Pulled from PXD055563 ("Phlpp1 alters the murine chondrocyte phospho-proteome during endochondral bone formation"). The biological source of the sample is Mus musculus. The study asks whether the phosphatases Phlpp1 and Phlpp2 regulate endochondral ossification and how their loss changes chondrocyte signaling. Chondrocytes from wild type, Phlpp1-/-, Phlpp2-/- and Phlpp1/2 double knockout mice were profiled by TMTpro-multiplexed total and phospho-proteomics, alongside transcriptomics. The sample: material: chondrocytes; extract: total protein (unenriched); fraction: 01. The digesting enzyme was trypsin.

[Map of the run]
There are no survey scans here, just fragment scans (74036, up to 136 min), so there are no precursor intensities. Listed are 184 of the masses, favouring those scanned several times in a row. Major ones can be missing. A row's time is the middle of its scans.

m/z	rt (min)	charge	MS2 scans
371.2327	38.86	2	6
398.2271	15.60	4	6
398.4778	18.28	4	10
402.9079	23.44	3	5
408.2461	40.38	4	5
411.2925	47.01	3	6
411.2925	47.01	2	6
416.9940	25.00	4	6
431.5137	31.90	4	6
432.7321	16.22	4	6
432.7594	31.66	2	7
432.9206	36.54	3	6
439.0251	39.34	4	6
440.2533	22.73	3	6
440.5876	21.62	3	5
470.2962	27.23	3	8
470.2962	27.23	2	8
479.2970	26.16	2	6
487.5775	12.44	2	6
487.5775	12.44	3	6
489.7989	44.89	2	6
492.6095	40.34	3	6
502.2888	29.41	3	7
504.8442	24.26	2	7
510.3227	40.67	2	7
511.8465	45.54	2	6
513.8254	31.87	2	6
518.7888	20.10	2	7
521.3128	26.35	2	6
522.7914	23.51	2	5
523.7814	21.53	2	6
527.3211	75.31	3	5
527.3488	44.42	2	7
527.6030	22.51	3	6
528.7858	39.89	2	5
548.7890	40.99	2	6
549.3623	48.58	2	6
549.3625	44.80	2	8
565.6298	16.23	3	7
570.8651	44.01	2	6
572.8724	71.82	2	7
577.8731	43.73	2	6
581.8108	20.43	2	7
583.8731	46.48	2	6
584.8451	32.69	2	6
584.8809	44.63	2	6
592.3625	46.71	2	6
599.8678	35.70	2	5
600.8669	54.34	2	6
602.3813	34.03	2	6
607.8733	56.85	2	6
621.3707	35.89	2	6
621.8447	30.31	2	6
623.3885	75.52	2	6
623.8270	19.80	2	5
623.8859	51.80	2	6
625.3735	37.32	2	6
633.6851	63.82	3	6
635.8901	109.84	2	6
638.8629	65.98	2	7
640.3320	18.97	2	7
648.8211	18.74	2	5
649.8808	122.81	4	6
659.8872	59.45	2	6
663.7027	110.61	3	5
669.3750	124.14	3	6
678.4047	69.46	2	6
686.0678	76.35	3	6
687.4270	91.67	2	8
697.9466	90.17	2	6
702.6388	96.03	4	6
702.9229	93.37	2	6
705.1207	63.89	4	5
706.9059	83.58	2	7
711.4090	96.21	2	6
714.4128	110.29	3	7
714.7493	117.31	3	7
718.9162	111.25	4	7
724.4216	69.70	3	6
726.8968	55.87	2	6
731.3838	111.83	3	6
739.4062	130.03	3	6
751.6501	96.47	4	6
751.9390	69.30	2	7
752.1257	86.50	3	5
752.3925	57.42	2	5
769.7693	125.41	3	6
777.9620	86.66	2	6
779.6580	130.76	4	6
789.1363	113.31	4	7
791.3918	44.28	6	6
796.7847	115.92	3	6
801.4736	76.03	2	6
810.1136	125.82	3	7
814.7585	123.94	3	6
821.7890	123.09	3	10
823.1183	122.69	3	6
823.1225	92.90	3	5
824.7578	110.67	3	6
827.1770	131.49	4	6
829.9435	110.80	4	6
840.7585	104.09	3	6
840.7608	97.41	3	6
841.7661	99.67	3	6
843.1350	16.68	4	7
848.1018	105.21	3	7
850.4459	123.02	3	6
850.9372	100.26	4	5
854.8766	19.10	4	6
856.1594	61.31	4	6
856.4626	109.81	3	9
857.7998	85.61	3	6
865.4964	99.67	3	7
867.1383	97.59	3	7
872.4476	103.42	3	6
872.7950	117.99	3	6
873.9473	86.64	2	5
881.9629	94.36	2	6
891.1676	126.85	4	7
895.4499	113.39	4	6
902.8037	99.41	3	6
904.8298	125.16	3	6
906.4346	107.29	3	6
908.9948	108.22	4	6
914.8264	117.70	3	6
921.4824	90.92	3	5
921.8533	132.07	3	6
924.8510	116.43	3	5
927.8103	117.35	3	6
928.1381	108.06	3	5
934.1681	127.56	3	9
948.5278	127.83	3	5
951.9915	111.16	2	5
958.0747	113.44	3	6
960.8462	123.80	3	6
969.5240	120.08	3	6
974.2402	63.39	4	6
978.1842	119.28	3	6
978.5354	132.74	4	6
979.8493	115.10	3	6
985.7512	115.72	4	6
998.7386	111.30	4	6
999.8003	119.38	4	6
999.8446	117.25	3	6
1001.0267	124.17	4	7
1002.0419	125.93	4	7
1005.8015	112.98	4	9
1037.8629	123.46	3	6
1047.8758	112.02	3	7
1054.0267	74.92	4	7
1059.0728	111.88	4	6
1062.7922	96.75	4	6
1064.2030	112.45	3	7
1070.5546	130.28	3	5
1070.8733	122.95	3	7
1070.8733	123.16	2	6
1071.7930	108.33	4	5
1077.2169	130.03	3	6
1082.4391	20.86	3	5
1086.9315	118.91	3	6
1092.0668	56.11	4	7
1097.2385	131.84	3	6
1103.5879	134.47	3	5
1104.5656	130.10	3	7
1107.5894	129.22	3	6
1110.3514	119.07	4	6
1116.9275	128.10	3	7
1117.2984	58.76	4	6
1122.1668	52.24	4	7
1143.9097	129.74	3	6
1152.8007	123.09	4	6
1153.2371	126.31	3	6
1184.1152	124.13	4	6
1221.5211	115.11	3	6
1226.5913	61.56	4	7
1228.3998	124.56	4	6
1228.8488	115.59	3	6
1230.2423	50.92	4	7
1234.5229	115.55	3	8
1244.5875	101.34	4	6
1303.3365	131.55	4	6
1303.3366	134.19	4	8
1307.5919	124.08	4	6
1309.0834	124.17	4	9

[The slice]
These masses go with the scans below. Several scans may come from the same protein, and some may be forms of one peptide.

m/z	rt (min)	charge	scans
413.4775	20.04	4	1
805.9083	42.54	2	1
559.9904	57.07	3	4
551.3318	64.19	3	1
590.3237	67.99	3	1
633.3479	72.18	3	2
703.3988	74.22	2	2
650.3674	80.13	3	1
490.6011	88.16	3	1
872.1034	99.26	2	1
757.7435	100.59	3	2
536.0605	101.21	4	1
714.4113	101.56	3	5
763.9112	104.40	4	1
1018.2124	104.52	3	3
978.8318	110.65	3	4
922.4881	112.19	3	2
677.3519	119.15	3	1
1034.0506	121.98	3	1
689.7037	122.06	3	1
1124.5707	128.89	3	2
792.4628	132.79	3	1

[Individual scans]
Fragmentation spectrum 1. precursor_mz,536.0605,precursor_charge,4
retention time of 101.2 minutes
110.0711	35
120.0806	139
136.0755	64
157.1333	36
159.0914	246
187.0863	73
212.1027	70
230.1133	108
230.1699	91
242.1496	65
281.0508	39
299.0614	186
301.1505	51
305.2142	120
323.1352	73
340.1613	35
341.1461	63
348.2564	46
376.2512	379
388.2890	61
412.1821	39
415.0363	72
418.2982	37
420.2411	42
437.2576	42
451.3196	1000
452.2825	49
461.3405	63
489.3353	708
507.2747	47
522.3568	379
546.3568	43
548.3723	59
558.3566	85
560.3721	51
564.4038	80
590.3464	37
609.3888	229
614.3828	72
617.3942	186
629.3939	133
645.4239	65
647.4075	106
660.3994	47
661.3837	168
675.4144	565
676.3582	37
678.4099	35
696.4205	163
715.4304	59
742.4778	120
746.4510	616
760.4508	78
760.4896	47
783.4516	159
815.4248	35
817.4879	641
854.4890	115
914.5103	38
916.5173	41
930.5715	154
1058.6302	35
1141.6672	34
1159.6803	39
Fragment ions: 451.3196 (y1 +K(tmtpro)); 522.3568 (y2 +A); 609.3888 (y3 +S); 696.4205 (y4 +S); 783.4516 (y5 +S); 854.4890 (y6 +A); 376.2512 (b1 +(tmtpro)-A); 489.3353 (b2 +I); 675.4144 (b3 +W); 746.4510 (b4 +A); 817.4879 (b5 +A); 930.5715 (b6 +L); 1058.6302 (b7 +Q); 1159.6803 (b8 +T); 678.4099 (y4-H2O); 1141.6672 (b8-H2O); 348.2564 (a1); 461.3405 (a2); 212.1027 (internal QT-H2O); 230.1133 (internal QT); 242.1496 (internal LQ); 301.1505 (internal TQA); 159.0914 (immonium W); 305.2142 (cleaved tag)
Possible identities:
1. (tmtpro)-AIWAALQTQASSSAK(tmtpro) (very high, 99%)
Protein: UDP-glucose:glycoprotein glucosyltransferase 1 (Uggt1, Q6P5E4)

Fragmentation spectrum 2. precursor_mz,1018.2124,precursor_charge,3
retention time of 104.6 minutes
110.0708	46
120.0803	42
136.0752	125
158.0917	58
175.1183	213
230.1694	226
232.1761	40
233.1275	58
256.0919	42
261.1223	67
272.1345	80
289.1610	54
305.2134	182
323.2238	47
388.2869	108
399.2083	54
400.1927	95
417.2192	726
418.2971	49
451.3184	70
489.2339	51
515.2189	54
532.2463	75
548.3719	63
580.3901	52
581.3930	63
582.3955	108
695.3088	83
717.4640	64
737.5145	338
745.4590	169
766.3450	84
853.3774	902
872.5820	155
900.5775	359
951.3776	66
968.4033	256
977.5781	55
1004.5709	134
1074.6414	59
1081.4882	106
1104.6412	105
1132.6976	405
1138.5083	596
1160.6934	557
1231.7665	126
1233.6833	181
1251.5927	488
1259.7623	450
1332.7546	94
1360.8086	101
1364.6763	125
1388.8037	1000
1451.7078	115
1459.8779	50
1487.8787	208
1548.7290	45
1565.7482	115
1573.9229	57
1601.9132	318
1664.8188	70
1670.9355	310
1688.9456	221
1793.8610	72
Fragment ions: 175.1183 (y1 +R); 289.1610 (y2 +N); 417.2192 (y3 +Q); 532.2463 (y4 +D); 695.3088 (y5 +Y); 766.3450 (y6 +A); 853.3774 (y7 +S); 968.4033 (y8 +D); 1081.4882 (y9 +I); 1138.5083 (y10 +G); 1251.5927 (y11 +L); 1364.6763 (y12 +I); 1451.7078 (y13 +S); 1565.7482 (y14 +N); 1664.8188 (y15 +V); 1793.8610 (y16 +E); 737.5145 (b1 +(tmtpro)-K(tmtpro)); 900.5775 (b2 +Y); 1160.6934 (b4 +PY); 1259.7623 (b5 +V); 1388.8037 (b6 +E); 1487.8787 (b7 +V); 1601.9132 (b8 +N); 1688.9456 (b9 +S); 158.0917 (y1-NH3); 272.1345 (y2-NH3); 399.2083 (y3-H2O); 400.1927 (y3-NH3); 515.2189 (y4-NH3); 951.3776 (y8-NH3); 1548.7290 (y14-NH3); 1670.9355 (b9-H2O); 872.5820 (a2); 1132.6976 (a4); 1231.7665 (a5); 1360.8086 (a6); 1459.8779 (a7); 1573.9229 (a8); 233.1275 (internal YP-CO); 261.1223 (internal YP); 489.2339 (internal PYVE); 136.0752 (immonium Y); 305.2134 (cleaved tag)
Possible identities:
1. (tmtpro)-K(tmtpro)YPYVEVNSILGIDSAYDQNR (very high, 99%)
Protein: UDP-glucose:glycoprotein glucosyltransferase 1 (Uggt1, Q6P5E4)

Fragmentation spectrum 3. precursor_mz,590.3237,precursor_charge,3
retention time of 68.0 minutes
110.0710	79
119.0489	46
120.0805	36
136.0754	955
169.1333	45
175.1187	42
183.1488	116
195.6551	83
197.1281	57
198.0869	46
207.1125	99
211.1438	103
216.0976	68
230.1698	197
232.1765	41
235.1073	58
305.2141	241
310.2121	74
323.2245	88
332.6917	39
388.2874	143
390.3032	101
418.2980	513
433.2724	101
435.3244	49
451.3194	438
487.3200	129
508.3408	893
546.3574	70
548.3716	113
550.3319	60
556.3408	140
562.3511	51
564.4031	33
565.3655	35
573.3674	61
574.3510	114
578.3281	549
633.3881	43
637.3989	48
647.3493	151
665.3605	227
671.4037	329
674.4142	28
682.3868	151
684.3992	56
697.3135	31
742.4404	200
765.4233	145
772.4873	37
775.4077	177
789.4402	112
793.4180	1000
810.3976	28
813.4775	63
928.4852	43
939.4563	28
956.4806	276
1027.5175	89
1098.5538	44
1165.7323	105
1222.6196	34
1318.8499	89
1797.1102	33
Fragment ions: 451.3194 (y1 +K(tmtpro)); 508.3408 (y2 +G); 671.4037 (y3 +Y); 742.4404 (y4 +A); 813.4775 (y5 +A); 418.2980 (b1 +(tmtpro)-I); 578.3281 (b2 +C(cam)); 665.3605 (b3 +S); 793.4180 (b4 +Q); 956.4806 (b5 +Y); 1027.5175 (b6 +A); 1098.5538 (b7 +A); 647.3493 (b3-H2O); 775.4077 (b4-H2O); 939.4563 (b5-NH3); 390.3032 (a1); 550.3319 (a2); 765.4233 (a4); 928.4852 (a5); 198.0869 (internal SQ-H2O); 207.1125 (internal YA-CO); 216.0976 (internal SQ); 235.1073 (internal YA); 136.0754 (immonium Y); 305.2141 (cleaved tag)
Possible identities:
1. (tmtpro)-IC(cam)SQYAAYGK(tmtpro) (very high, 99%)
Protein: Vitamin D-binding protein (GC, Q3MHN5, Bos taurus), a common contaminant

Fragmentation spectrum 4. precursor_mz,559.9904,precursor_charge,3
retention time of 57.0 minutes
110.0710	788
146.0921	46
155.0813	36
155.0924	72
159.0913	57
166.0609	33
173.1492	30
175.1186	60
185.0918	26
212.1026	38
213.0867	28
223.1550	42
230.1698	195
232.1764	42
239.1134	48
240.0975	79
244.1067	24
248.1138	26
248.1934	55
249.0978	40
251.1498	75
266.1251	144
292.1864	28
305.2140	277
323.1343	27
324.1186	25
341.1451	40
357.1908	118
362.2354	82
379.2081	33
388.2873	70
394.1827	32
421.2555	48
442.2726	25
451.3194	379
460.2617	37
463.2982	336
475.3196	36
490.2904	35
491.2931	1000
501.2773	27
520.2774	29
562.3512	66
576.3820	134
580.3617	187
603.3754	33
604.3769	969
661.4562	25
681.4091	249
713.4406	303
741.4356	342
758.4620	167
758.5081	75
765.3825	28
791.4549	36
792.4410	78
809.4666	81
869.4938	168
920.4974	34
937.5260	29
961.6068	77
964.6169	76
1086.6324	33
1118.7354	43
Fragment ions: 451.3194 (y1 +K(tmtpro)); 580.3617 (y2 +E); 681.4091 (y3 +T); 809.4666 (y4 +Q); 937.5260 (y5 +Q); 491.2931 (b1 +(tmtpro)-W); 604.3769 (b2 +L); 741.4356 (b3 +H); 869.4938 (b4 +Q); 562.3512 (y2-H2O); 791.4549 (y4-H2O); 792.4410 (y4-NH3); 920.4974 (y5-NH3); 460.2617 (y5-H2O++); 463.2982 (a1); 576.3820 (a2); 713.4406 (a3); 223.1550 (internal LH-CO); 251.1498 (internal LH); 266.1251 (internal HQ); 379.2081 (internal LHQ); 394.1827 (internal HQQ); 110.0710 (immonium H); 159.0913 (immonium W); 305.2140 (cleaved tag)
Possible identities:
1. (tmtpro)-WLHQQTEK(tmtpro) (very high, 99%)
Protein: UDP-glucose:glycoprotein glucosyltransferase 1 (Uggt1, Q6P5E4)

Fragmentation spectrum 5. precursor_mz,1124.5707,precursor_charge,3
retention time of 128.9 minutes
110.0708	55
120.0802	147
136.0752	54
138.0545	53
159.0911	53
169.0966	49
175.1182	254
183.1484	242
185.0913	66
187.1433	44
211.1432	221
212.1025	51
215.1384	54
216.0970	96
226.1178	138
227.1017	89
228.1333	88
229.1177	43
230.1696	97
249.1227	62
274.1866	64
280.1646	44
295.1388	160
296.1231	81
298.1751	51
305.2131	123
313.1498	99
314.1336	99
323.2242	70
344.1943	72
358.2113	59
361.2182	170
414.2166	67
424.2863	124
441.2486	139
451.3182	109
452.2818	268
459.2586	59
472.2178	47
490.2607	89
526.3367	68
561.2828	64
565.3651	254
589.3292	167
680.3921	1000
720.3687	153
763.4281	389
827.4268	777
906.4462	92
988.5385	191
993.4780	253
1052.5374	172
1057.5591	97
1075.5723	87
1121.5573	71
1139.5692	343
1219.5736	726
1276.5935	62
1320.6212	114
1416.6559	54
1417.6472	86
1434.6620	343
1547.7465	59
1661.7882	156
Fragment ions: 175.1182 (y1 +R); 274.1866 (y2 +V); 361.2182 (y3 +S); 490.2607 (y4 +E); 589.3292 (y5 +V); 720.3687 (y6 +M); 906.4462 (y7 +W); 993.4780 (y8 +S); 1219.5736 (y10 +PE); 1320.6212 (y11 +T); 1434.6620 (y12 +N); 1547.7465 (y13 +L); 1661.7882 (y14 +N); 452.2818 (b1 +(tmtpro)-F); 565.3651 (b2 +L); 680.3921 (b3 +D); 827.4268 (b4 +M(ox)); 1052.5374 (b6 +PQ); 1139.5692 (b7 +S); 344.1943 (y3-NH3); 1416.6559 (y12-H2O); 1417.6472 (y12-NH3); 763.4281 (b4-CH4SO); 988.5385 (b6-CH4SO); 1075.5723 (b7-CH4SO); 1121.5573 (b7-H2O); 424.2863 (a1); 183.1484 (internal PL-CO); 185.0913 (internal SP); 187.1433 (internal TL-CO); 211.1432 (internal PL); 215.1384 (internal TL); 216.0970 (internal QS); 226.1178 (internal PQ); 227.1017 (internal PE); 228.1333 (internal LN); 229.1177 (internal LD); 249.1227 (internal FT); 280.1646 (internal SPL-H2O); 295.1388 (internal PQS-H2O); 296.1231 (internal PES-H2O); 298.1751 (internal SPL); 313.1498 (internal PQS); 314.1336 (internal PES); 358.2113 (internal PLF); 459.2586 (internal PLFT); 120.0802 (immonium F); 159.0911 (immonium W); 305.2131 (cleaved tag)
Possible identities:
1. (tmtpro)-FLDM(ox)PQSPLFTLNLNTPESWMVESVR (very high, 99%)
Protein: UDP-glucose:glycoprotein glucosyltransferase 1 (Uggt1, Q6P5E4)

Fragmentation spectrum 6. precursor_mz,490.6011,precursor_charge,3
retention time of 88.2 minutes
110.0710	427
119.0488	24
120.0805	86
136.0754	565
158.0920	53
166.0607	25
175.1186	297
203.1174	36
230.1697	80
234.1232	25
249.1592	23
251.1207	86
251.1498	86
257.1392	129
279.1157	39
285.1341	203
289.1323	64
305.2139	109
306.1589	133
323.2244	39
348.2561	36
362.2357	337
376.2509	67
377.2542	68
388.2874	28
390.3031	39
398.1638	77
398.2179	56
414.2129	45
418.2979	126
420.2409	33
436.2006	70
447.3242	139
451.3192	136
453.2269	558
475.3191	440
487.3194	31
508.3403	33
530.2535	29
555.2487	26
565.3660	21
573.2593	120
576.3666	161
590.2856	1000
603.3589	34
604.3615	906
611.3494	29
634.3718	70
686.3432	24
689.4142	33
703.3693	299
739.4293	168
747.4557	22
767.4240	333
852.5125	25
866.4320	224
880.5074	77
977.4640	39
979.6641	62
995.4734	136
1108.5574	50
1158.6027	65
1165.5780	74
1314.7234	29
Fragment ions: 175.1186 (y1 +R); 306.1589 (y2 +M); 453.2269 (y3 +F); 590.2856 (y4 +H); 703.3693 (y5 +L); 866.4320 (y6 +Y); 995.4734 (y7 +E); 1108.5574 (y8 +L); 362.2357 (b1 +(tmtpro)-G); 475.3191 (b2 +L); 604.3615 (b3 +E); 767.4240 (b4 +Y); 880.5074 (b5 +L); 158.0920 (y1-NH3); 289.1323 (y2-NH3); 436.2006 (y3-NH3); 573.2593 (y4-NH3); 686.3432 (y5-NH3); 977.4640 (y7-H2O); 447.3242 (a2); 576.3666 (a3); 739.4293 (a4); 852.5125 (a5); 251.1207 (internal FM-CO); 251.1498 (internal LH); 257.1392 (internal HF-CO); 279.1157 (internal FM); 285.1341 (internal HF); 398.2179 (internal LHF); 414.2129 (internal YLH); 110.0710 (immonium H); 120.0805 (immonium F); 136.0754 (immonium Y); 305.2139 (cleaved tag)
Possible identities:
1. (tmtpro)-GLEYLHFMR (very high, 99%)
Protein: Serine/threonine-protein kinase 3 (Stk3, Q9JI10) (or a close relative)

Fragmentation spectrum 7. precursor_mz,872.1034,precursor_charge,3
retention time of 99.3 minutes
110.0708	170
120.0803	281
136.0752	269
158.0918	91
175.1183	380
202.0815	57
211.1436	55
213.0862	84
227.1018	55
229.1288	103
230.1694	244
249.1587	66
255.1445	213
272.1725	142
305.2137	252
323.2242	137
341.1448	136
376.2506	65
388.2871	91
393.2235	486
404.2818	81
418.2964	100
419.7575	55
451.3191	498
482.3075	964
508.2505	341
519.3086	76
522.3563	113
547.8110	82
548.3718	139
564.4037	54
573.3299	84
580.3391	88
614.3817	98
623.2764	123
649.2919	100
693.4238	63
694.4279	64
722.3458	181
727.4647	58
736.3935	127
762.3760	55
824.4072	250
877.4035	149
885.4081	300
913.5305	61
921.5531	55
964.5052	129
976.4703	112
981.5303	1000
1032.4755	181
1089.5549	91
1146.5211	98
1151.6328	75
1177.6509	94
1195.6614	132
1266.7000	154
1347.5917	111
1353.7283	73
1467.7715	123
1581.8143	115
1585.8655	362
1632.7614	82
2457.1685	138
Fragment ions: 175.1183 (y1 +R); 393.2235 (y3 +FA); 508.2505 (y4 +D); 623.2764 (y5 +D); 722.3458 (y6 +V); 885.4081 (y7 +Y); 1032.4755 (y8 +F); 1146.5211 (y9 +N); 1347.5917 (y11 +SN); 1632.7614 (y14 +LTA); 981.5303 (b5); 547.8110 (b6++ +L); 1195.6614 (b7 +T); 1266.7000 (b8 +A); 1353.7283 (b9 +S); 1467.7715 (b10 +N); 1581.8143 (b11 +N); 158.0918 (y1-NH3); 229.1288 (y2-NH3); 573.3299 (b2-NH3); 736.3935 (b3-NH3); 964.5052 (b5-NH3); 1177.6509 (b7-H2O); 202.0815 (internal SN); 120.0803 (immonium F); 136.0752 (immonium Y); 305.2137 (cleaved tag)
Possible identities:
1. (tmtpro)-REYLDLTASNNFYVDDFAR isolated at M+1 (very high, 99%)
Protein: UDP-glucose:glycoprotein glucosyltransferase 1 (Uggt1, Q6P5E4)

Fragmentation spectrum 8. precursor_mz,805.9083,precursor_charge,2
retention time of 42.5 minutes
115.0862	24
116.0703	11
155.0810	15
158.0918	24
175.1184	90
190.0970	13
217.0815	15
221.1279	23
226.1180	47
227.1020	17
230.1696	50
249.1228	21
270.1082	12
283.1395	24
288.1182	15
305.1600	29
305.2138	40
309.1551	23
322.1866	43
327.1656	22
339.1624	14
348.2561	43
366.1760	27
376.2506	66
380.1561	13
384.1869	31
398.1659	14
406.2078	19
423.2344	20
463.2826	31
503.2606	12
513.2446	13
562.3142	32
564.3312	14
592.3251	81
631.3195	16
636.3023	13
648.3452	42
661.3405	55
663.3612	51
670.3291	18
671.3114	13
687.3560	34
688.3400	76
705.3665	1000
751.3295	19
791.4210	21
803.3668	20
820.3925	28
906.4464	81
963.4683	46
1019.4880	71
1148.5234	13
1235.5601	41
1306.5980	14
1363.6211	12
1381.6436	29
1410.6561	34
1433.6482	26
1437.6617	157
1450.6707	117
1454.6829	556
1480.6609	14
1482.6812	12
Fragment ions: 175.1184 (y1 +R); 322.1866 (y2 +F); 423.2344 (y3 +T); 648.3452 (y5 +PQ); 705.3665 (y6 +G); 820.3925 (y7 +D); 1019.4880 (y9 +AQ); 1148.5234 (y10 +E); 1235.5601 (y11 +S); 376.2506 (b1 +(tmtpro)-A); 463.2826 (b2 +S); 592.3251 (b3 +E); 663.3612 (b4 +A); 791.4210 (b5 +Q); 906.4464 (b6 +D); 963.4683 (b7 +G); 158.0918 (y1-NH3); 305.1600 (y2-NH3); 406.2078 (y3-NH3); 631.3195 (y5-NH3); 687.3560 (y6-H2O); 688.3400 (y6-NH3); 803.3668 (y7-NH3); 348.2561 (a1); 564.3312 (a3); 155.0810 (internal GP); 217.0815 (internal SE); 221.1279 (internal TF-CO); 226.1180 (internal PQ); 249.1228 (internal TF); 270.1082 (internal DGP); 283.1395 (internal GPQ); 288.1182 (internal SEA); 309.1551 (internal PQT-H2O); 327.1656 (internal PQT); 384.1869 (internal GPQT); 398.1659 (internal QDGP); 305.2138 (cleaved tag)
Possible identities:
1. (tmtpro)-ASEAQDGPQTFR (very high, 99%)
Protein: Vacuolar ATPase assembly protein VMA22 (Vma22, Q8VE99)

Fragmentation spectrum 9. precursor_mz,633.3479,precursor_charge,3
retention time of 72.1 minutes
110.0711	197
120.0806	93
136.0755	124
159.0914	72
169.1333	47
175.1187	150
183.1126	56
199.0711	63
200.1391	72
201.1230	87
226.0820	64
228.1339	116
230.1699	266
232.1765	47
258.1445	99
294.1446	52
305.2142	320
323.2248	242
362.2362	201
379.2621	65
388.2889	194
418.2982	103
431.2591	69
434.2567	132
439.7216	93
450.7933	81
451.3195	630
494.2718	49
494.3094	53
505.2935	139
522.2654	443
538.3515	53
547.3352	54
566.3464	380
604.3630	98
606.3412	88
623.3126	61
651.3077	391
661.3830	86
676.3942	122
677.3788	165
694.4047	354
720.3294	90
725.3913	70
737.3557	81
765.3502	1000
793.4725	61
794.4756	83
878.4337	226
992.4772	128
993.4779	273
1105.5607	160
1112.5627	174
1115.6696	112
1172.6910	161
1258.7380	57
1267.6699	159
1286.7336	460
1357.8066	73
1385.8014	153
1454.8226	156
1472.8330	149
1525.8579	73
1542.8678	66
Fragment ions: 451.3195 (y1 +K(tmtpro)); 566.3464 (y2 +D); 694.4047 (y3 +Q); 793.4725 (y4 +V); 362.2362 (b1 +(tmtpro)-G); 522.2654 (b2 +C(cam)); 651.3077 (b3 +E); 765.3502 (b4 +N); 878.4337 (b5 +L); 992.4772 (b6 +N); 1105.5607 (b7 +L); 676.3942 (y3-H2O); 677.3788 (y3-NH3); 1115.6696 (y7-H2O); 494.2718 (a2); 623.3126 (a3); 737.3557 (a4); 200.1391 (internal NL-CO); 228.1339 (internal NL); 305.2142 (cleaved tag)
Possible identities:
1. (tmtpro)-GC(cam)ENLNLVQDK(tmtpro) (very high, 99%)
Protein: FMR1-interacting protein NUFIP2 (Nufip2, Q5F2E7)

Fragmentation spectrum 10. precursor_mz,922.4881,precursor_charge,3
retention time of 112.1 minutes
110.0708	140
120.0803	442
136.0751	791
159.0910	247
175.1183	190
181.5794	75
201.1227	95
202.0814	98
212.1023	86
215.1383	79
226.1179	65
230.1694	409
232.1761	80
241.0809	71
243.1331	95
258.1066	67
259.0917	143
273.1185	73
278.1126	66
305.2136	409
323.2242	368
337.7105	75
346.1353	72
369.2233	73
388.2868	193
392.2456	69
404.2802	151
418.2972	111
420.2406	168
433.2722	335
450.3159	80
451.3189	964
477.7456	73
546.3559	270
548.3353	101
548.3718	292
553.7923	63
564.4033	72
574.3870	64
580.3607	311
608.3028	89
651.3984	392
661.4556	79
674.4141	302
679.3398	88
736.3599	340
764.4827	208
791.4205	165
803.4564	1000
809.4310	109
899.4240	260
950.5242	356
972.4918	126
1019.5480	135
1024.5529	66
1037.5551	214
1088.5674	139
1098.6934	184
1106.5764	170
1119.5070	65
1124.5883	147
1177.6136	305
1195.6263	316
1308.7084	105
Fragment ions: 451.3189 (y1 +K(tmtpro)); 580.3607 (y2 +E); 651.3984 (y3 +A); 764.4827 (y4 +L); 433.2722 (b1 +(tmtpro)-Q); 546.3559 (b2 +L); 674.4141 (b3 +Q); 803.4564 (b4 +E); 950.5242 (b5 +F); 1037.5551 (b6 +S); 1124.5883 (b7 +S); 1195.6263 (b8 +A); 1308.7084 (b9 +I); 1019.5480 (b6-H2O); 1106.5764 (b7-H2O); 1177.6136 (b8-H2O); 202.0814 (internal NS); 215.1383 (internal IE-CO); 241.0809 (internal EE-H2O); 243.1331 (internal IE); 258.1066 (internal QE); 259.0917 (internal EE); 273.1185 (internal NSA); 278.1126 (internal YN); 120.0803 (immonium F); 136.0751 (immonium Y); 305.2136 (cleaved tag)
Possible identities:
1. (tmtpro)-QLQEFSSAIEEYNSALAEK(tmtpro) (very high, 99%)
Protein: Centromere/kinetochore protein zw10 homolog (Zw10, O54692)

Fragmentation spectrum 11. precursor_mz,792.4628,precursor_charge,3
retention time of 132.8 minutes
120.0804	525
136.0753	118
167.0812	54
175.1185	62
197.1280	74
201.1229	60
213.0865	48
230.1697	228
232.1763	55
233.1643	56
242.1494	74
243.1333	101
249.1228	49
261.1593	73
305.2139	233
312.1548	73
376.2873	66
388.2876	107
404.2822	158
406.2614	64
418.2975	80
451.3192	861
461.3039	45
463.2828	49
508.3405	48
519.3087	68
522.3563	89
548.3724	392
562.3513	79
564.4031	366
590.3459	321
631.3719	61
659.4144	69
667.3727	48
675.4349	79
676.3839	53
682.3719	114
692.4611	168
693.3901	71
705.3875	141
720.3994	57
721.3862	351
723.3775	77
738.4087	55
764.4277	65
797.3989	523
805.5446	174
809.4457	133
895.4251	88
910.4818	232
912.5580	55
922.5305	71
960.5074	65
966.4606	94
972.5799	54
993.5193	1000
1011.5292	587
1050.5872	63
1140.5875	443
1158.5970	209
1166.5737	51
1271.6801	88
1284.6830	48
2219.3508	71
Fragment ions: 451.3192 (y1 +K(tmtpro)); 564.4031 (y2 +L); 692.4611 (y3 +Q); 805.5446 (y4 +I); 406.2614 (b1 +(tmtpro)-T); 682.3719 (b3 +FE); 797.3989 (b4 +D); 910.4818 (b5 +I); 1011.5292 (b6 +T); 1158.5970 (b7 +F); 1271.6801 (b8 +L); 675.4349 (y3-NH3); 993.5193 (b6-H2O); 1140.5875 (b7-H2O); 233.1643 (internal FL-CO); 242.1494 (internal IQ); 243.1333 (internal LE); 249.1228 (internal TF); 261.1593 (internal FL); 120.0804 (immonium F); 305.2139 (cleaved tag)
Possible identities:
1. (tmtpro)-TFEDITFLEAVIQLK(tmtpro) (very high, 99%)
Protein: Receptor-interacting serine/threonine-protein kinase 2 (Ripk2, P58801)

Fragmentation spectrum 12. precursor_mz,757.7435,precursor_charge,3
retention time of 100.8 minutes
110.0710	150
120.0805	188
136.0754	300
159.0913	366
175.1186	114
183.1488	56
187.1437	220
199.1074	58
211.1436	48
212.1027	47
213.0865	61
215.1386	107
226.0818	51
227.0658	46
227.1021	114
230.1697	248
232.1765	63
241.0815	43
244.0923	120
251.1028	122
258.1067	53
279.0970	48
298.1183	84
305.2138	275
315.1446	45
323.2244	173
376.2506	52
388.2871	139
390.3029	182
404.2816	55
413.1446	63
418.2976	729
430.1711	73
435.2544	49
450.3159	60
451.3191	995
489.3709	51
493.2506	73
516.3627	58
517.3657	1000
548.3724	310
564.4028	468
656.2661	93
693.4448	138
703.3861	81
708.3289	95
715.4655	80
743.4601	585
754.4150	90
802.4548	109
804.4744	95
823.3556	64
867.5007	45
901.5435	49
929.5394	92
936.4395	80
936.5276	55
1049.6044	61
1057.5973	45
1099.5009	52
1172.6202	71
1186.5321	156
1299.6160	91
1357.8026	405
Fragment ions: 451.3191 (y1 +K(tmtpro)); 564.4028 (y2 +I); 693.4448 (y3 +E); 936.5276 (y5 +DQ); 418.2976 (b1 +(tmtpro)-I); 517.3657 (b2 +V); 743.4601 (b4 +PE); 929.5394 (b5 +W); 1057.5973 (b6 +Q); 1172.6202 (b7 +D); 804.4744 (y4-NH3); 390.3029 (a1); 489.3709 (a2); 715.4655 (a4); 901.5435 (a5); 199.1074 (internal PE-CO); 227.1021 (internal PE); 244.0923 (internal QD); 251.1028 (internal DY-CO); 258.1067 (internal QE); 279.0970 (internal DY); 315.1446 (internal WQ); 430.1711 (internal WQD); 656.2661 (internal PEWQD); 136.0754 (immonium Y); 159.0913 (immonium W); 305.2138 (cleaved tag)
Possible identities:
1. (tmtpro)-IVPEWQDYDQEIK(tmtpro) (very high, 99%)
Protein: UDP-glucose:glycoprotein glucosyltransferase 1 (Uggt1, Q6P5E4)

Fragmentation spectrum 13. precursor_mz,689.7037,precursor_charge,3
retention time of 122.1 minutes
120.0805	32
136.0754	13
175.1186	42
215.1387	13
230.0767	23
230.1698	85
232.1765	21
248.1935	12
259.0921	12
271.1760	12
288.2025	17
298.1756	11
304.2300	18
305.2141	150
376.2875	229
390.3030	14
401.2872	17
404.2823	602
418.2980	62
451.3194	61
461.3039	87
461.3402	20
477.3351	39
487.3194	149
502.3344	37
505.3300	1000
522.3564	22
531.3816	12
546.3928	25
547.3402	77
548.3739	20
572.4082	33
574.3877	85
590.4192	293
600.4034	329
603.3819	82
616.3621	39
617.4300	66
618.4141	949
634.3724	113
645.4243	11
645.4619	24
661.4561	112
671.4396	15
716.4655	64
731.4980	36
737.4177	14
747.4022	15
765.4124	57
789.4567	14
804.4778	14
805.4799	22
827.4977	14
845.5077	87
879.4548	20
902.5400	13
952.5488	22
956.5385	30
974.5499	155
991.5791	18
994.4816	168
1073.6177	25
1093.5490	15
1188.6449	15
Fragment ions: 175.1186 (y1 +R); 288.2025 (y2 +L); 401.2872 (y3 +L); 502.3344 (y4 +T); 603.3819 (y5 +T); 716.4655 (y6 +L); 845.5077 (y7 +E); 974.5499 (y8 +E); 1073.6177 (y9 +V); 1188.6449 (y10 +D); 418.2980 (b1 +(tmtpro)-L); 547.3402 (b2 +E); 634.3724 (b3 +S); 765.4124 (b4 +M); 879.4548 (b5 +N); 994.4816 (b6 +D); 1093.5490 (b7 +V); 271.1760 (y2-NH3); 827.4977 (y7-H2O); 956.5385 (y8-H2O); 616.3621 (b3-H2O); 747.4022 (b4-H2O); 390.3030 (a1); 737.4177 (a4); 305.2141 (cleaved tag)
Possible identities:
1. (tmtpro)-LESMNDVEELTTLLR (very high, 99%)
Protein: Smoothelin (Smtn, Q921U8)

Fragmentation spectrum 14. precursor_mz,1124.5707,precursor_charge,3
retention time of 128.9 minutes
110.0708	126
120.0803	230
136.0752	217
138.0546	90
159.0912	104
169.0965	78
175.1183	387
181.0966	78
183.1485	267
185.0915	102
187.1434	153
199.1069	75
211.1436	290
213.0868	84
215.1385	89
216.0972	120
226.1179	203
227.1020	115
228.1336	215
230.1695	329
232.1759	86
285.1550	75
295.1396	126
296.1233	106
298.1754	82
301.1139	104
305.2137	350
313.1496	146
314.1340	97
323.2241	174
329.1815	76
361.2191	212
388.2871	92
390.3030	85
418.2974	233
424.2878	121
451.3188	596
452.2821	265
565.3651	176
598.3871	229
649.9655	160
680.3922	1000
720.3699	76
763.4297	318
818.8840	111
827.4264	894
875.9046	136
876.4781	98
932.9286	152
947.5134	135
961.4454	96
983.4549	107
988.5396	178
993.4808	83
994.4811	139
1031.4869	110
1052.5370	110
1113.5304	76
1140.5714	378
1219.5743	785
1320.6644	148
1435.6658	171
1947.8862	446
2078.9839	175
Same precursor as scan 5 and at about the same time. The peaks in common include scan 5's b3, b4, b6, y1, y3, y6, y8 and y10.
Fragment ions: 175.1183 (y1 +R); 361.2191 (y3 +SV); 720.3699 (y6 +MVE); 993.4808 (y8 +SW); 1219.5743 (y10 +PE); 452.2821 (b1 +(tmtpro)-F); 565.3651 (b2 +L); 680.3922 (b3 +D); 827.4264 (b4 +M(ox)); 1052.5370 (b6 +PQ); 763.4297 (b4-CH4SO); 988.5396 (b6-CH4SO); 424.2878 (a1); 295.1396 (internal PQS-H2O); 296.1233 (internal PES-H2O); 298.1754 (internal SPL); 313.1496 (internal PQS); 314.1340 (internal PES); 329.1815 (internal TLN); 120.0803 (immonium F); 159.0912 (immonium W); 305.2137 (cleaved tag)
Possible identities:
1. (tmtpro)-FLDM(ox)PQSPLFTLNLNTPESWMVESVR (high, 90%)
Protein: UDP-glucose:glycoprotein glucosyltransferase 1 (Uggt1, Q6P5E4)

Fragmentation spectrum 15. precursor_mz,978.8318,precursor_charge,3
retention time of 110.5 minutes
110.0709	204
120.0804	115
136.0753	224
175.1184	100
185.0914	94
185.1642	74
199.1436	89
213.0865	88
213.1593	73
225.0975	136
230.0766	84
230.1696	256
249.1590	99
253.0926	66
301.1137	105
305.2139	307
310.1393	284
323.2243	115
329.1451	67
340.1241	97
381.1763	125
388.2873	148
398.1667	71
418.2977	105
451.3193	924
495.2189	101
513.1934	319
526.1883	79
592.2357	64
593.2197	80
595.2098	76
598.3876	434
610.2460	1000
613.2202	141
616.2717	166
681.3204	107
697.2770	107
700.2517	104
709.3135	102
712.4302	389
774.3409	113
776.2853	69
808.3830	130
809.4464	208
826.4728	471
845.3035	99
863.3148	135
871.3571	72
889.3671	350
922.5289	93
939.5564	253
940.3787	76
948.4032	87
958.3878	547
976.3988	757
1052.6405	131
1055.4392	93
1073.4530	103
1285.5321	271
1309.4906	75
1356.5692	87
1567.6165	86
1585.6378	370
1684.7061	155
Fragment ions: 451.3193 (y1 +K(tmtpro)); 598.3876 (y2 +F); 712.4302 (y3 +N); 826.4728 (y4 +N); 939.5564 (y5 +L); 1052.6405 (y6 +I); 616.2717 (b5); 774.3409 (b7 +GT); 889.3671 (b8 +D); 976.3988 (b9 +S); 1073.4530 (b10 +P); 1285.5321 (b12 +PD); 1356.5692 (b13 +A); 1585.6378 (b15 +ND); 1684.7061 (b16 +V); 809.4464 (y4-NH3); 922.5289 (y5-NH3); 871.3571 (b8-H2O); 958.3878 (b9-H2O); 1055.4392 (b10-H2O); 1567.6165 (b15-H2O); 249.1590 (a2); 948.4032 (a9); 185.0914 (internal SP); 185.1642 (internal VI-CO); 199.1436 (internal VV); 213.0865 (internal PD); 213.1593 (internal VI); 225.0975 (internal SH); 230.0766 (internal ND); 253.0926 (internal HD); 301.1137 (internal DAN); 310.1393 (internal PPD); 329.1451 (internal NDV); 340.1241 (internal SHD); 381.1763 (internal PPDA); 398.1667 (internal PDAN); 495.2189 (internal PPDAN); 513.1934 (internal PDAND); 610.2460 (internal PPDAND); 110.0709 (immonium H); 120.0804 (immonium F); 136.0753 (immonium Y); 305.2139 (cleaved tag)
Possible identities:
1. IYSHDGTDSPPDANDVVVILNNFK(tmtpro) (very high, 99%)
Protein: UDP-glucose:glycoprotein glucosyltransferase 1 (Uggt1, Q6P5E4)

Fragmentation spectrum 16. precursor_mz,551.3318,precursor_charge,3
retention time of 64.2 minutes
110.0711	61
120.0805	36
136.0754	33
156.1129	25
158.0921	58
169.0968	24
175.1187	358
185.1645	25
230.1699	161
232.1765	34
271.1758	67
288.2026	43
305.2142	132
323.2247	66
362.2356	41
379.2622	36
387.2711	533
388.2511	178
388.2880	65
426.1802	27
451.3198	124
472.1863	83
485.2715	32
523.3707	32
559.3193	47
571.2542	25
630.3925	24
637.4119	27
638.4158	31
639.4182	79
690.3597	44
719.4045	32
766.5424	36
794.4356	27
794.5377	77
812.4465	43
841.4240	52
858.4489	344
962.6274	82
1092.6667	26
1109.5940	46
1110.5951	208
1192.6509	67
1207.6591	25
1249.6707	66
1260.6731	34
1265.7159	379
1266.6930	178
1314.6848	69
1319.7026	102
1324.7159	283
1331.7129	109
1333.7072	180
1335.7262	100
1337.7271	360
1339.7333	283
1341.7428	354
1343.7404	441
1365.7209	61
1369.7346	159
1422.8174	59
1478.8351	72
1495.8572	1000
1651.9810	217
Fragment ions: 175.1187 (y1 +R); 288.2026 (y2 +L); 387.2711 (y3 +V); 559.3193 (y5 +GD); 690.3597 (y6 +M); 858.4489 (y8 +PA); 362.2356 (b1 +(tmtpro)-G); 794.5377 (b2 +K(tmtpro)); 962.6274 (b4 +PA); 1265.7159 (b7 +MGD); 158.0921 (y1-NH3); 271.1758 (y2-NH3); 485.2715 (y4-NH3); 841.4240 (y8-NH3); 766.5424 (a2); 1651.9810 (precursor); 472.1863 (internal PAMGD); 571.2542 (internal PAMGDV); 305.2142 (cleaved tag)
Possible identities:
1. (tmtpro)-GK(tmtpro)PAMGDVLR (very high, 99%)
Protein: FMR1-interacting protein NUFIP2 (Nufip2, Q5F2E7)

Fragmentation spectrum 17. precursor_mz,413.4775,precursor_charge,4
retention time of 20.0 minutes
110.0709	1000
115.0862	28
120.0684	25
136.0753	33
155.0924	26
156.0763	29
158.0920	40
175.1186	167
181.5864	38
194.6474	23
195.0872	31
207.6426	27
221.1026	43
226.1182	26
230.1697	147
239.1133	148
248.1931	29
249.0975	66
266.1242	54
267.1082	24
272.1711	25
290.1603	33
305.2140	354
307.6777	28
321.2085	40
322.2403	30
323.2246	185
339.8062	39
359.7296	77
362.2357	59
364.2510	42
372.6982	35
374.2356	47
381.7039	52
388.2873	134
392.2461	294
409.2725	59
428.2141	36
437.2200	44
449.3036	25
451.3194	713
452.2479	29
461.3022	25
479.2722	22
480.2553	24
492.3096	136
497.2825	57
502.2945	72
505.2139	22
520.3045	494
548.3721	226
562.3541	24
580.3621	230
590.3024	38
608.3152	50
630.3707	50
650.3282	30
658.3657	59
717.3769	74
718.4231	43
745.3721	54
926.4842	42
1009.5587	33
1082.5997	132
Fragment ions: 451.3194 (y1 +K(tmtpro)); 548.3721 (y2 +P); 239.1133 (b2 +HT); 480.2553 (b4 +LQ); 608.3152 (b5 +Q); 745.3721 (b6 +H); 437.2200 (b7++ +Q); 221.1026 (b2-H2O); 590.3024 (b5-H2O); 428.2141 (b7-H2O++); 717.3769 (a6); 110.0709 (immonium H); 305.2140 (cleaved tag)
Possible identities:
1. HTLQQHQETPK(tmtpro) (very high, 99%)
Protein: FMR1-interacting protein NUFIP2 (Nufip2, Q5F2E7)

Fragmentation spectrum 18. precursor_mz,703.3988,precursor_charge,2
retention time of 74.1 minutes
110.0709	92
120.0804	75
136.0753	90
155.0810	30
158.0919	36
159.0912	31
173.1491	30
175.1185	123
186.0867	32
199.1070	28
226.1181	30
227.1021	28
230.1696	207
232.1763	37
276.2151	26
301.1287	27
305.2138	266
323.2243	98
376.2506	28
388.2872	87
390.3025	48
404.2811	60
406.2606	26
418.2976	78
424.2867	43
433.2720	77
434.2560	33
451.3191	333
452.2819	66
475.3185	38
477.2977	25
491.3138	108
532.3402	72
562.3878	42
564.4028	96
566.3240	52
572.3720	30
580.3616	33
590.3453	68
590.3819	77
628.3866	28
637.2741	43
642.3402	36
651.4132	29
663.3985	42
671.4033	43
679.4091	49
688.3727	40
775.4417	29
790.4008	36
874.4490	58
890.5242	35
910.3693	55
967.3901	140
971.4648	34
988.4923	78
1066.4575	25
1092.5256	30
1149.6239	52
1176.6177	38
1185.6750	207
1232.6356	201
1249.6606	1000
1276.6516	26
Fragment ions: 175.1185 (y1 +R); 688.3727 (y6); 874.4490 (y7 +W); 988.4923 (y8 +N); 418.2976 (b1 +(tmtpro)-I); 532.3402 (b2 +N); 775.4417 (b4 +WG); 158.0919 (y1-NH3); 971.4648 (y8-NH3); 390.3025 (a1); 159.0912 (immonium W); 305.2138 (cleaved tag)
Possible identities:
1. (tmtpro)-INWGQSQLR (high, 90%)
Protein: Vacuolar ATPase assembly protein VMA22 (Vma22, Q8VE99)

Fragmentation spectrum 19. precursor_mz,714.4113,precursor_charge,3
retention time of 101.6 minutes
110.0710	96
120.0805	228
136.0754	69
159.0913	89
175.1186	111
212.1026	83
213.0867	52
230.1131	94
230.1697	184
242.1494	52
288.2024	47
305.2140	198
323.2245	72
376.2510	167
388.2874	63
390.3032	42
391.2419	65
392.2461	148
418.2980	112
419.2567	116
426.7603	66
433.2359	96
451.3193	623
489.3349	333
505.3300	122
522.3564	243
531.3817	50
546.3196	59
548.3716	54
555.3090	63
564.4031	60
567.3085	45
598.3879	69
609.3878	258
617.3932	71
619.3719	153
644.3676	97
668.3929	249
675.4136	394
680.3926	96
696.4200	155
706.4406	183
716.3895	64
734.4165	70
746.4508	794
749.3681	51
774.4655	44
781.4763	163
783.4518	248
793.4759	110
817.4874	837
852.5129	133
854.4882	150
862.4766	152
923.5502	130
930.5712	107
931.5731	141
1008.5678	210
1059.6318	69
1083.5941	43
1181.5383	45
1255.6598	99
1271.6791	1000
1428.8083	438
Same neutral mass as scan 1, at another charge and at about the same time. Recurring here: scan 1's b5, b6, y1, y2, y3, y4, y5 and y6.
Fragment ions: 451.3193 (y1 +K(tmtpro)); 522.3564 (y2 +A); 609.3878 (y3 +S); 696.4200 (y4 +S); 783.4518 (y5 +S); 854.4882 (y6 +A); 1083.5941 (y8 +TQ); 376.2510 (b1 +(tmtpro)-A); 489.3349 (b2 +I); 675.4136 (b3 +W); 746.4508 (b4 +A); 817.4874 (b5 +A); 930.5712 (b6 +L); 505.3300 (y2-NH3); 212.1026 (internal QT-H2O); 230.1131 (internal QT); 242.1494 (internal LQ); 159.0913 (immonium W); 305.2140 (cleaved tag)
Possible identities:
1. (tmtpro)-AIWAALQTQASSSAK(tmtpro) (very high, 99%)
Protein: UDP-glucose:glycoprotein glucosyltransferase 1 (Uggt1, Q6P5E4)

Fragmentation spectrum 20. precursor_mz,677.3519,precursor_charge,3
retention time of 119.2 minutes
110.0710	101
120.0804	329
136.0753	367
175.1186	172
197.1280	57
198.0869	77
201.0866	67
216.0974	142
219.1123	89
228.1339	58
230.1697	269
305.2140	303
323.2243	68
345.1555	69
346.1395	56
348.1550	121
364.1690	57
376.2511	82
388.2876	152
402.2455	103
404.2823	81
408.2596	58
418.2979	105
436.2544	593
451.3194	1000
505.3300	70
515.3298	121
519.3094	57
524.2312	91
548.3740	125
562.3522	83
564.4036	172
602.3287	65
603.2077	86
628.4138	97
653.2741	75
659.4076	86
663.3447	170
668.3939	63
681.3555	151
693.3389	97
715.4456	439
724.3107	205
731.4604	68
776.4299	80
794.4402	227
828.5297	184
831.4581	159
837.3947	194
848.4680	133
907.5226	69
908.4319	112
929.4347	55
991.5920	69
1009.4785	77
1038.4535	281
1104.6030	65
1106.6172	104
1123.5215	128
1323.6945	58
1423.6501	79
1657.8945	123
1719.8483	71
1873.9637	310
Fragment ions: 175.1186 (y1 +R); 524.2312 (y4 +MMS); 653.2741 (y5 +E); 724.3107 (y6 +A); 837.3947 (y7 +I); 908.4319 (y8 +A); 1009.4785 (y9 +T); 1123.5215 (y10 +N); 376.2511 (b1 +(tmtpro)-A); 681.3555 (b4 +M(ox)GT); 794.4402 (b5 +L); 907.5226 (b6 +L); 663.3447 (b4-H2O); 776.4299 (b5-H2O); 1104.6030 (b8-H2O); 305.2140 (cleaved tag)
Possible identities:
1. (tmtpro)-AM(ox)GTLLNTAIAEMMSR (very high, 99%)
Protein: Centromere/kinetochore protein zw10 homolog (Zw10, O54692)

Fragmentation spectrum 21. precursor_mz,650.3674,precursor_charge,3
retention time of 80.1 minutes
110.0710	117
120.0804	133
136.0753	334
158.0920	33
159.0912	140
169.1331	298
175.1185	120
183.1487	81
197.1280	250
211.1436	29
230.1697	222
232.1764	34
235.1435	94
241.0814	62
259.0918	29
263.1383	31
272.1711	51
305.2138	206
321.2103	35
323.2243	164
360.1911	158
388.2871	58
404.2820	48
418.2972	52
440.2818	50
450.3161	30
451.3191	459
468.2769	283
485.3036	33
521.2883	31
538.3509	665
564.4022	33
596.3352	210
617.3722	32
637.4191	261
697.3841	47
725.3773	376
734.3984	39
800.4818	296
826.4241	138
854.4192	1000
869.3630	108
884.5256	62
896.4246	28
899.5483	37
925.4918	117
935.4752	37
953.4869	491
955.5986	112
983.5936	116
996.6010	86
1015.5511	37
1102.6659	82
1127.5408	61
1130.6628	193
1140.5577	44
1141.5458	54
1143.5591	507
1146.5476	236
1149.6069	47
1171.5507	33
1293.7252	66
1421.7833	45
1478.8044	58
Fragment ions: 451.3191 (y1 +K(tmtpro)); 538.3509 (y2 +S); 637.4191 (y3 +V); 800.4818 (y4 +Y); 899.5483 (y5 +V); 996.6010 (y6 +P); 468.2769 (b1 +(tmtpro)-Y); 596.3352 (b2 +Q); 725.3773 (b3 +E); 854.4192 (b4 +E); 953.4869 (b5 +V); 1149.6069 (b7 +PV); 935.4752 (b5-H2O); 440.2818 (a1); 697.3841 (a3); 826.4241 (a4); 925.4918 (a5); 169.1331 (internal VP-CO); 197.1280 (internal VP); 235.1435 (internal VY-CO); 241.0814 (internal EE-H2O); 259.0918 (internal EE); 263.1383 (internal VY); 360.1911 (internal PVY); 136.0753 (immonium Y); 305.2138 (cleaved tag)
Possible identities:
1. (tmtpro)-YQEEVPVYVSK(tmtpro) (very high, 99%)
Protein: Centromere/kinetochore protein zw10 homolog (Zw10, O54692)

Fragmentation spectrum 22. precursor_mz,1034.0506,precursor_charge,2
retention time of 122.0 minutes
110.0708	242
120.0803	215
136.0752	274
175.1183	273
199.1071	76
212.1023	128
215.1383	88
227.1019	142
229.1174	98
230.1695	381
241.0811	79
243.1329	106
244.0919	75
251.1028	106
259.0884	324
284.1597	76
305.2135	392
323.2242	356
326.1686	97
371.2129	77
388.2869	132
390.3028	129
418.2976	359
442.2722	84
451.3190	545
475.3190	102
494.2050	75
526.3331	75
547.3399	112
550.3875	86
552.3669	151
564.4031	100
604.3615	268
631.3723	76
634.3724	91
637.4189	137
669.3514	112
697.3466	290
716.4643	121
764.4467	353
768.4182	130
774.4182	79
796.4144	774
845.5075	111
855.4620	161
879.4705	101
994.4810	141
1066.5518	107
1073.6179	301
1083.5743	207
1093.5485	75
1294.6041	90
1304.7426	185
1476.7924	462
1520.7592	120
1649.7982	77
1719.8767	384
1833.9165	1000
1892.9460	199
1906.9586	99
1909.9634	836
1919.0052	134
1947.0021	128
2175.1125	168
The same neutral mass as scan 13, at another charge and at about the same time. Recurring here: scan 13's b2, b3, b6, b7, y1, y6, y7 and y9.
Fragment ions: 175.1183 (y1 +R); 716.4643 (y6); 845.5075 (y7 +E); 1073.6179 (y9 +VE); 1520.7592 (y13); 1649.7982 (y14 +E); 418.2976 (b1 +(tmtpro)-L); 547.3399 (b2 +E); 634.3724 (b3 +S); 994.4810 (b6 +MND); 1093.5485 (b7 +V); 390.3028 (a1); 305.2135 (cleaved tag)
Possible identities:
1. (tmtpro)-LESMNDVEELTTLLR (very high, 99%)
Protein: Smoothelin (Smtn, Q921U8)

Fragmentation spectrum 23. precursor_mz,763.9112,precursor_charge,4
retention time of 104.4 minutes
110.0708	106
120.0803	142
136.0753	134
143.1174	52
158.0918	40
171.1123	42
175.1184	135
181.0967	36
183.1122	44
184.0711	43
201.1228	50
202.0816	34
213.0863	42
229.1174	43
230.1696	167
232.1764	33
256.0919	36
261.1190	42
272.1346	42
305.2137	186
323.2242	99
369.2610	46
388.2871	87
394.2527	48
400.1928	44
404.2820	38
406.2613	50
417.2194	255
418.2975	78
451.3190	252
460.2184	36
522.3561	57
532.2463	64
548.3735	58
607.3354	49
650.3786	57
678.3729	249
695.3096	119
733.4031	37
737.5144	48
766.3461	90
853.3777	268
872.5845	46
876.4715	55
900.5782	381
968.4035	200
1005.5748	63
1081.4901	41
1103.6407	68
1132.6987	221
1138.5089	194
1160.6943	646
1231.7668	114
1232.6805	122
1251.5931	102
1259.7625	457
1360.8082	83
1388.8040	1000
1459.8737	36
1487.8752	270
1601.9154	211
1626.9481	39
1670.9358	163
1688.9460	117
Same neutral mass as scan 2, at another charge and at about the same time. Shared peaks include scan 2's y4, y5, y6, y7, y8, y9, y10 and y11.
Fragment ions: 175.1184 (y1 +R); 417.2194 (y3 +QN); 532.2463 (y4 +D); 695.3096 (y5 +Y); 766.3461 (y6 +A); 853.3777 (y7 +S); 968.4035 (y8 +D); 1081.4901 (y9 +I); 1138.5089 (y10 +G); 1251.5931 (y11 +L); 737.5144 (b1 +(tmtpro)-K(tmtpro)); 369.2610 (b1++); 900.5782 (b2 +Y); 1160.6943 (b4 +PY); 1259.7625 (b5 +V); 1388.8040 (b6 +E); 1487.8752 (b7 +V); 1601.9154 (b8 +N); 1688.9460 (b9 +S); 158.0918 (y1-NH3); 272.1346 (y2-NH3); 400.1928 (y3-NH3); 1670.9358 (b9-H2O); 872.5845 (a2); 1132.6987 (a4); 1231.7668 (a5); 1360.8082 (a6); 1459.8737 (a7); 143.1174 (internal LG-CO); 171.1123 (internal LG); 183.1122 (internal SI-H2O); 184.0711 (internal NS-H2O); 201.1228 (internal SI); 202.0816 (internal NS); 229.1174 (internal VE); 136.0753 (immonium Y); 305.2137 (cleaved tag)
Possible identities:
1. (tmtpro)-K(tmtpro)YPYVEVNSILGIDSAYDQNR (very high, 99%)
Protein: UDP-glucose:glycoprotein glucosyltransferase 1 (Uggt1, Q6P5E4)

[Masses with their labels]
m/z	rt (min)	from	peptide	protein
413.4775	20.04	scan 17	HTLQQHQETPK(tmtpro)	Nufip2
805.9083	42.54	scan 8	(tmtpro)-ASEAQDGPQTFR	Vma22
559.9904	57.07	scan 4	(tmtpro)-WLHQQTEK(tmtpro)	Uggt1
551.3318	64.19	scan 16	(tmtpro)-GK(tmtpro)PAMGDVLR	Nufip2
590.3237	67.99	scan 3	(tmtpro)-IC(cam)SQYAAYGK(tmtpro)	GC of Bos taurus, a contaminant
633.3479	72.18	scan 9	(tmtpro)-GC(cam)ENLNLVQDK(tmtpro)	Nufip2
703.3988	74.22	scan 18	(tmtpro)-INWGQSQLR	Vma22
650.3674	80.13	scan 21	(tmtpro)-YQEEVPVYVSK(tmtpro)	Zw10
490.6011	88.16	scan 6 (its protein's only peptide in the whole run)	(tmtpro)-GLEYLHFMR	Stk3 (or a close relative) (rests on one peptide)
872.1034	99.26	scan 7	(tmtpro)-REYLDLTASNNFYVDDFAR isolated at M+1	Uggt1
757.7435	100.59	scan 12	(tmtpro)-IVPEWQDYDQEIK(tmtpro)	Uggt1
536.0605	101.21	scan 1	(tmtpro)-AIWAALQTQASSSAK(tmtpro)	Uggt1
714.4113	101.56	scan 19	(tmtpro)-AIWAALQTQASSSAK(tmtpro)	Uggt1
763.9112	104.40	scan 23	(tmtpro)-K(tmtpro)YPYVEVNSILGIDSAYDQNR	Uggt1
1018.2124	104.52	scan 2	(tmtpro)-K(tmtpro)YPYVEVNSILGIDSAYDQNR	Uggt1
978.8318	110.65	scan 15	IYSHDGTDSPPDANDVVVILNNFK(tmtpro)	Uggt1
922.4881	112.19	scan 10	(tmtpro)-QLQEFSSAIEEYNSALAEK(tmtpro)	Zw10
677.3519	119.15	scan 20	(tmtpro)-AM(ox)GTLLNTAIAEMMSR	Zw10
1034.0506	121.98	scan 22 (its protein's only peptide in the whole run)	(tmtpro)-LESMNDVEELTTLLR	Smtn (rests on one peptide)
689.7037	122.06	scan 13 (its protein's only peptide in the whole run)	(tmtpro)-LESMNDVEELTTLLR	Smtn (rests on one peptide)
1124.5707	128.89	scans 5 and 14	(tmtpro)-FLDM(ox)PQSPLFTLNLNTPESWMVESVR	Uggt1
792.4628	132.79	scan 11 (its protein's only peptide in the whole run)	(tmtpro)-TFEDITFLEAVIQLK(tmtpro)	Ripk2 (rests on one peptide)

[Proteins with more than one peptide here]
- Scans 1, 2, 4, 5, 7, 12, 14, 15, 19 and 23: 7 peptides of UDP-glucose:glycoprotein glucosyltransferase 1 (Uggt1, Q6P5E4). These scans cover residues 596-616, 704-722, 813-827, 1061-1086, 1178-1201, 1324-1331 and 1509-1521 of its 1551 residues.
- Scans 8 and 18: 2 peptides of Vacuolar ATPase assembly protein VMA22 (Vma22, Q8VE99). These scans cover residues 71-82 and 158-166 of its 180 residues.
- Scans 9, 16 and 17: 3 peptides of FMR1-interacting protein NUFIP2 (Nufip2, Q5F2E7). These scans cover residues 80-90, 234-244 and 292-301 of its 692 residues.
- Scans 10, 20 and 21: 3 peptides of Centromere/kinetochore protein zw10 homolog (Zw10, O54692). These scans cover residues 111-129, 652-667 and 709-719 of its 779 residues.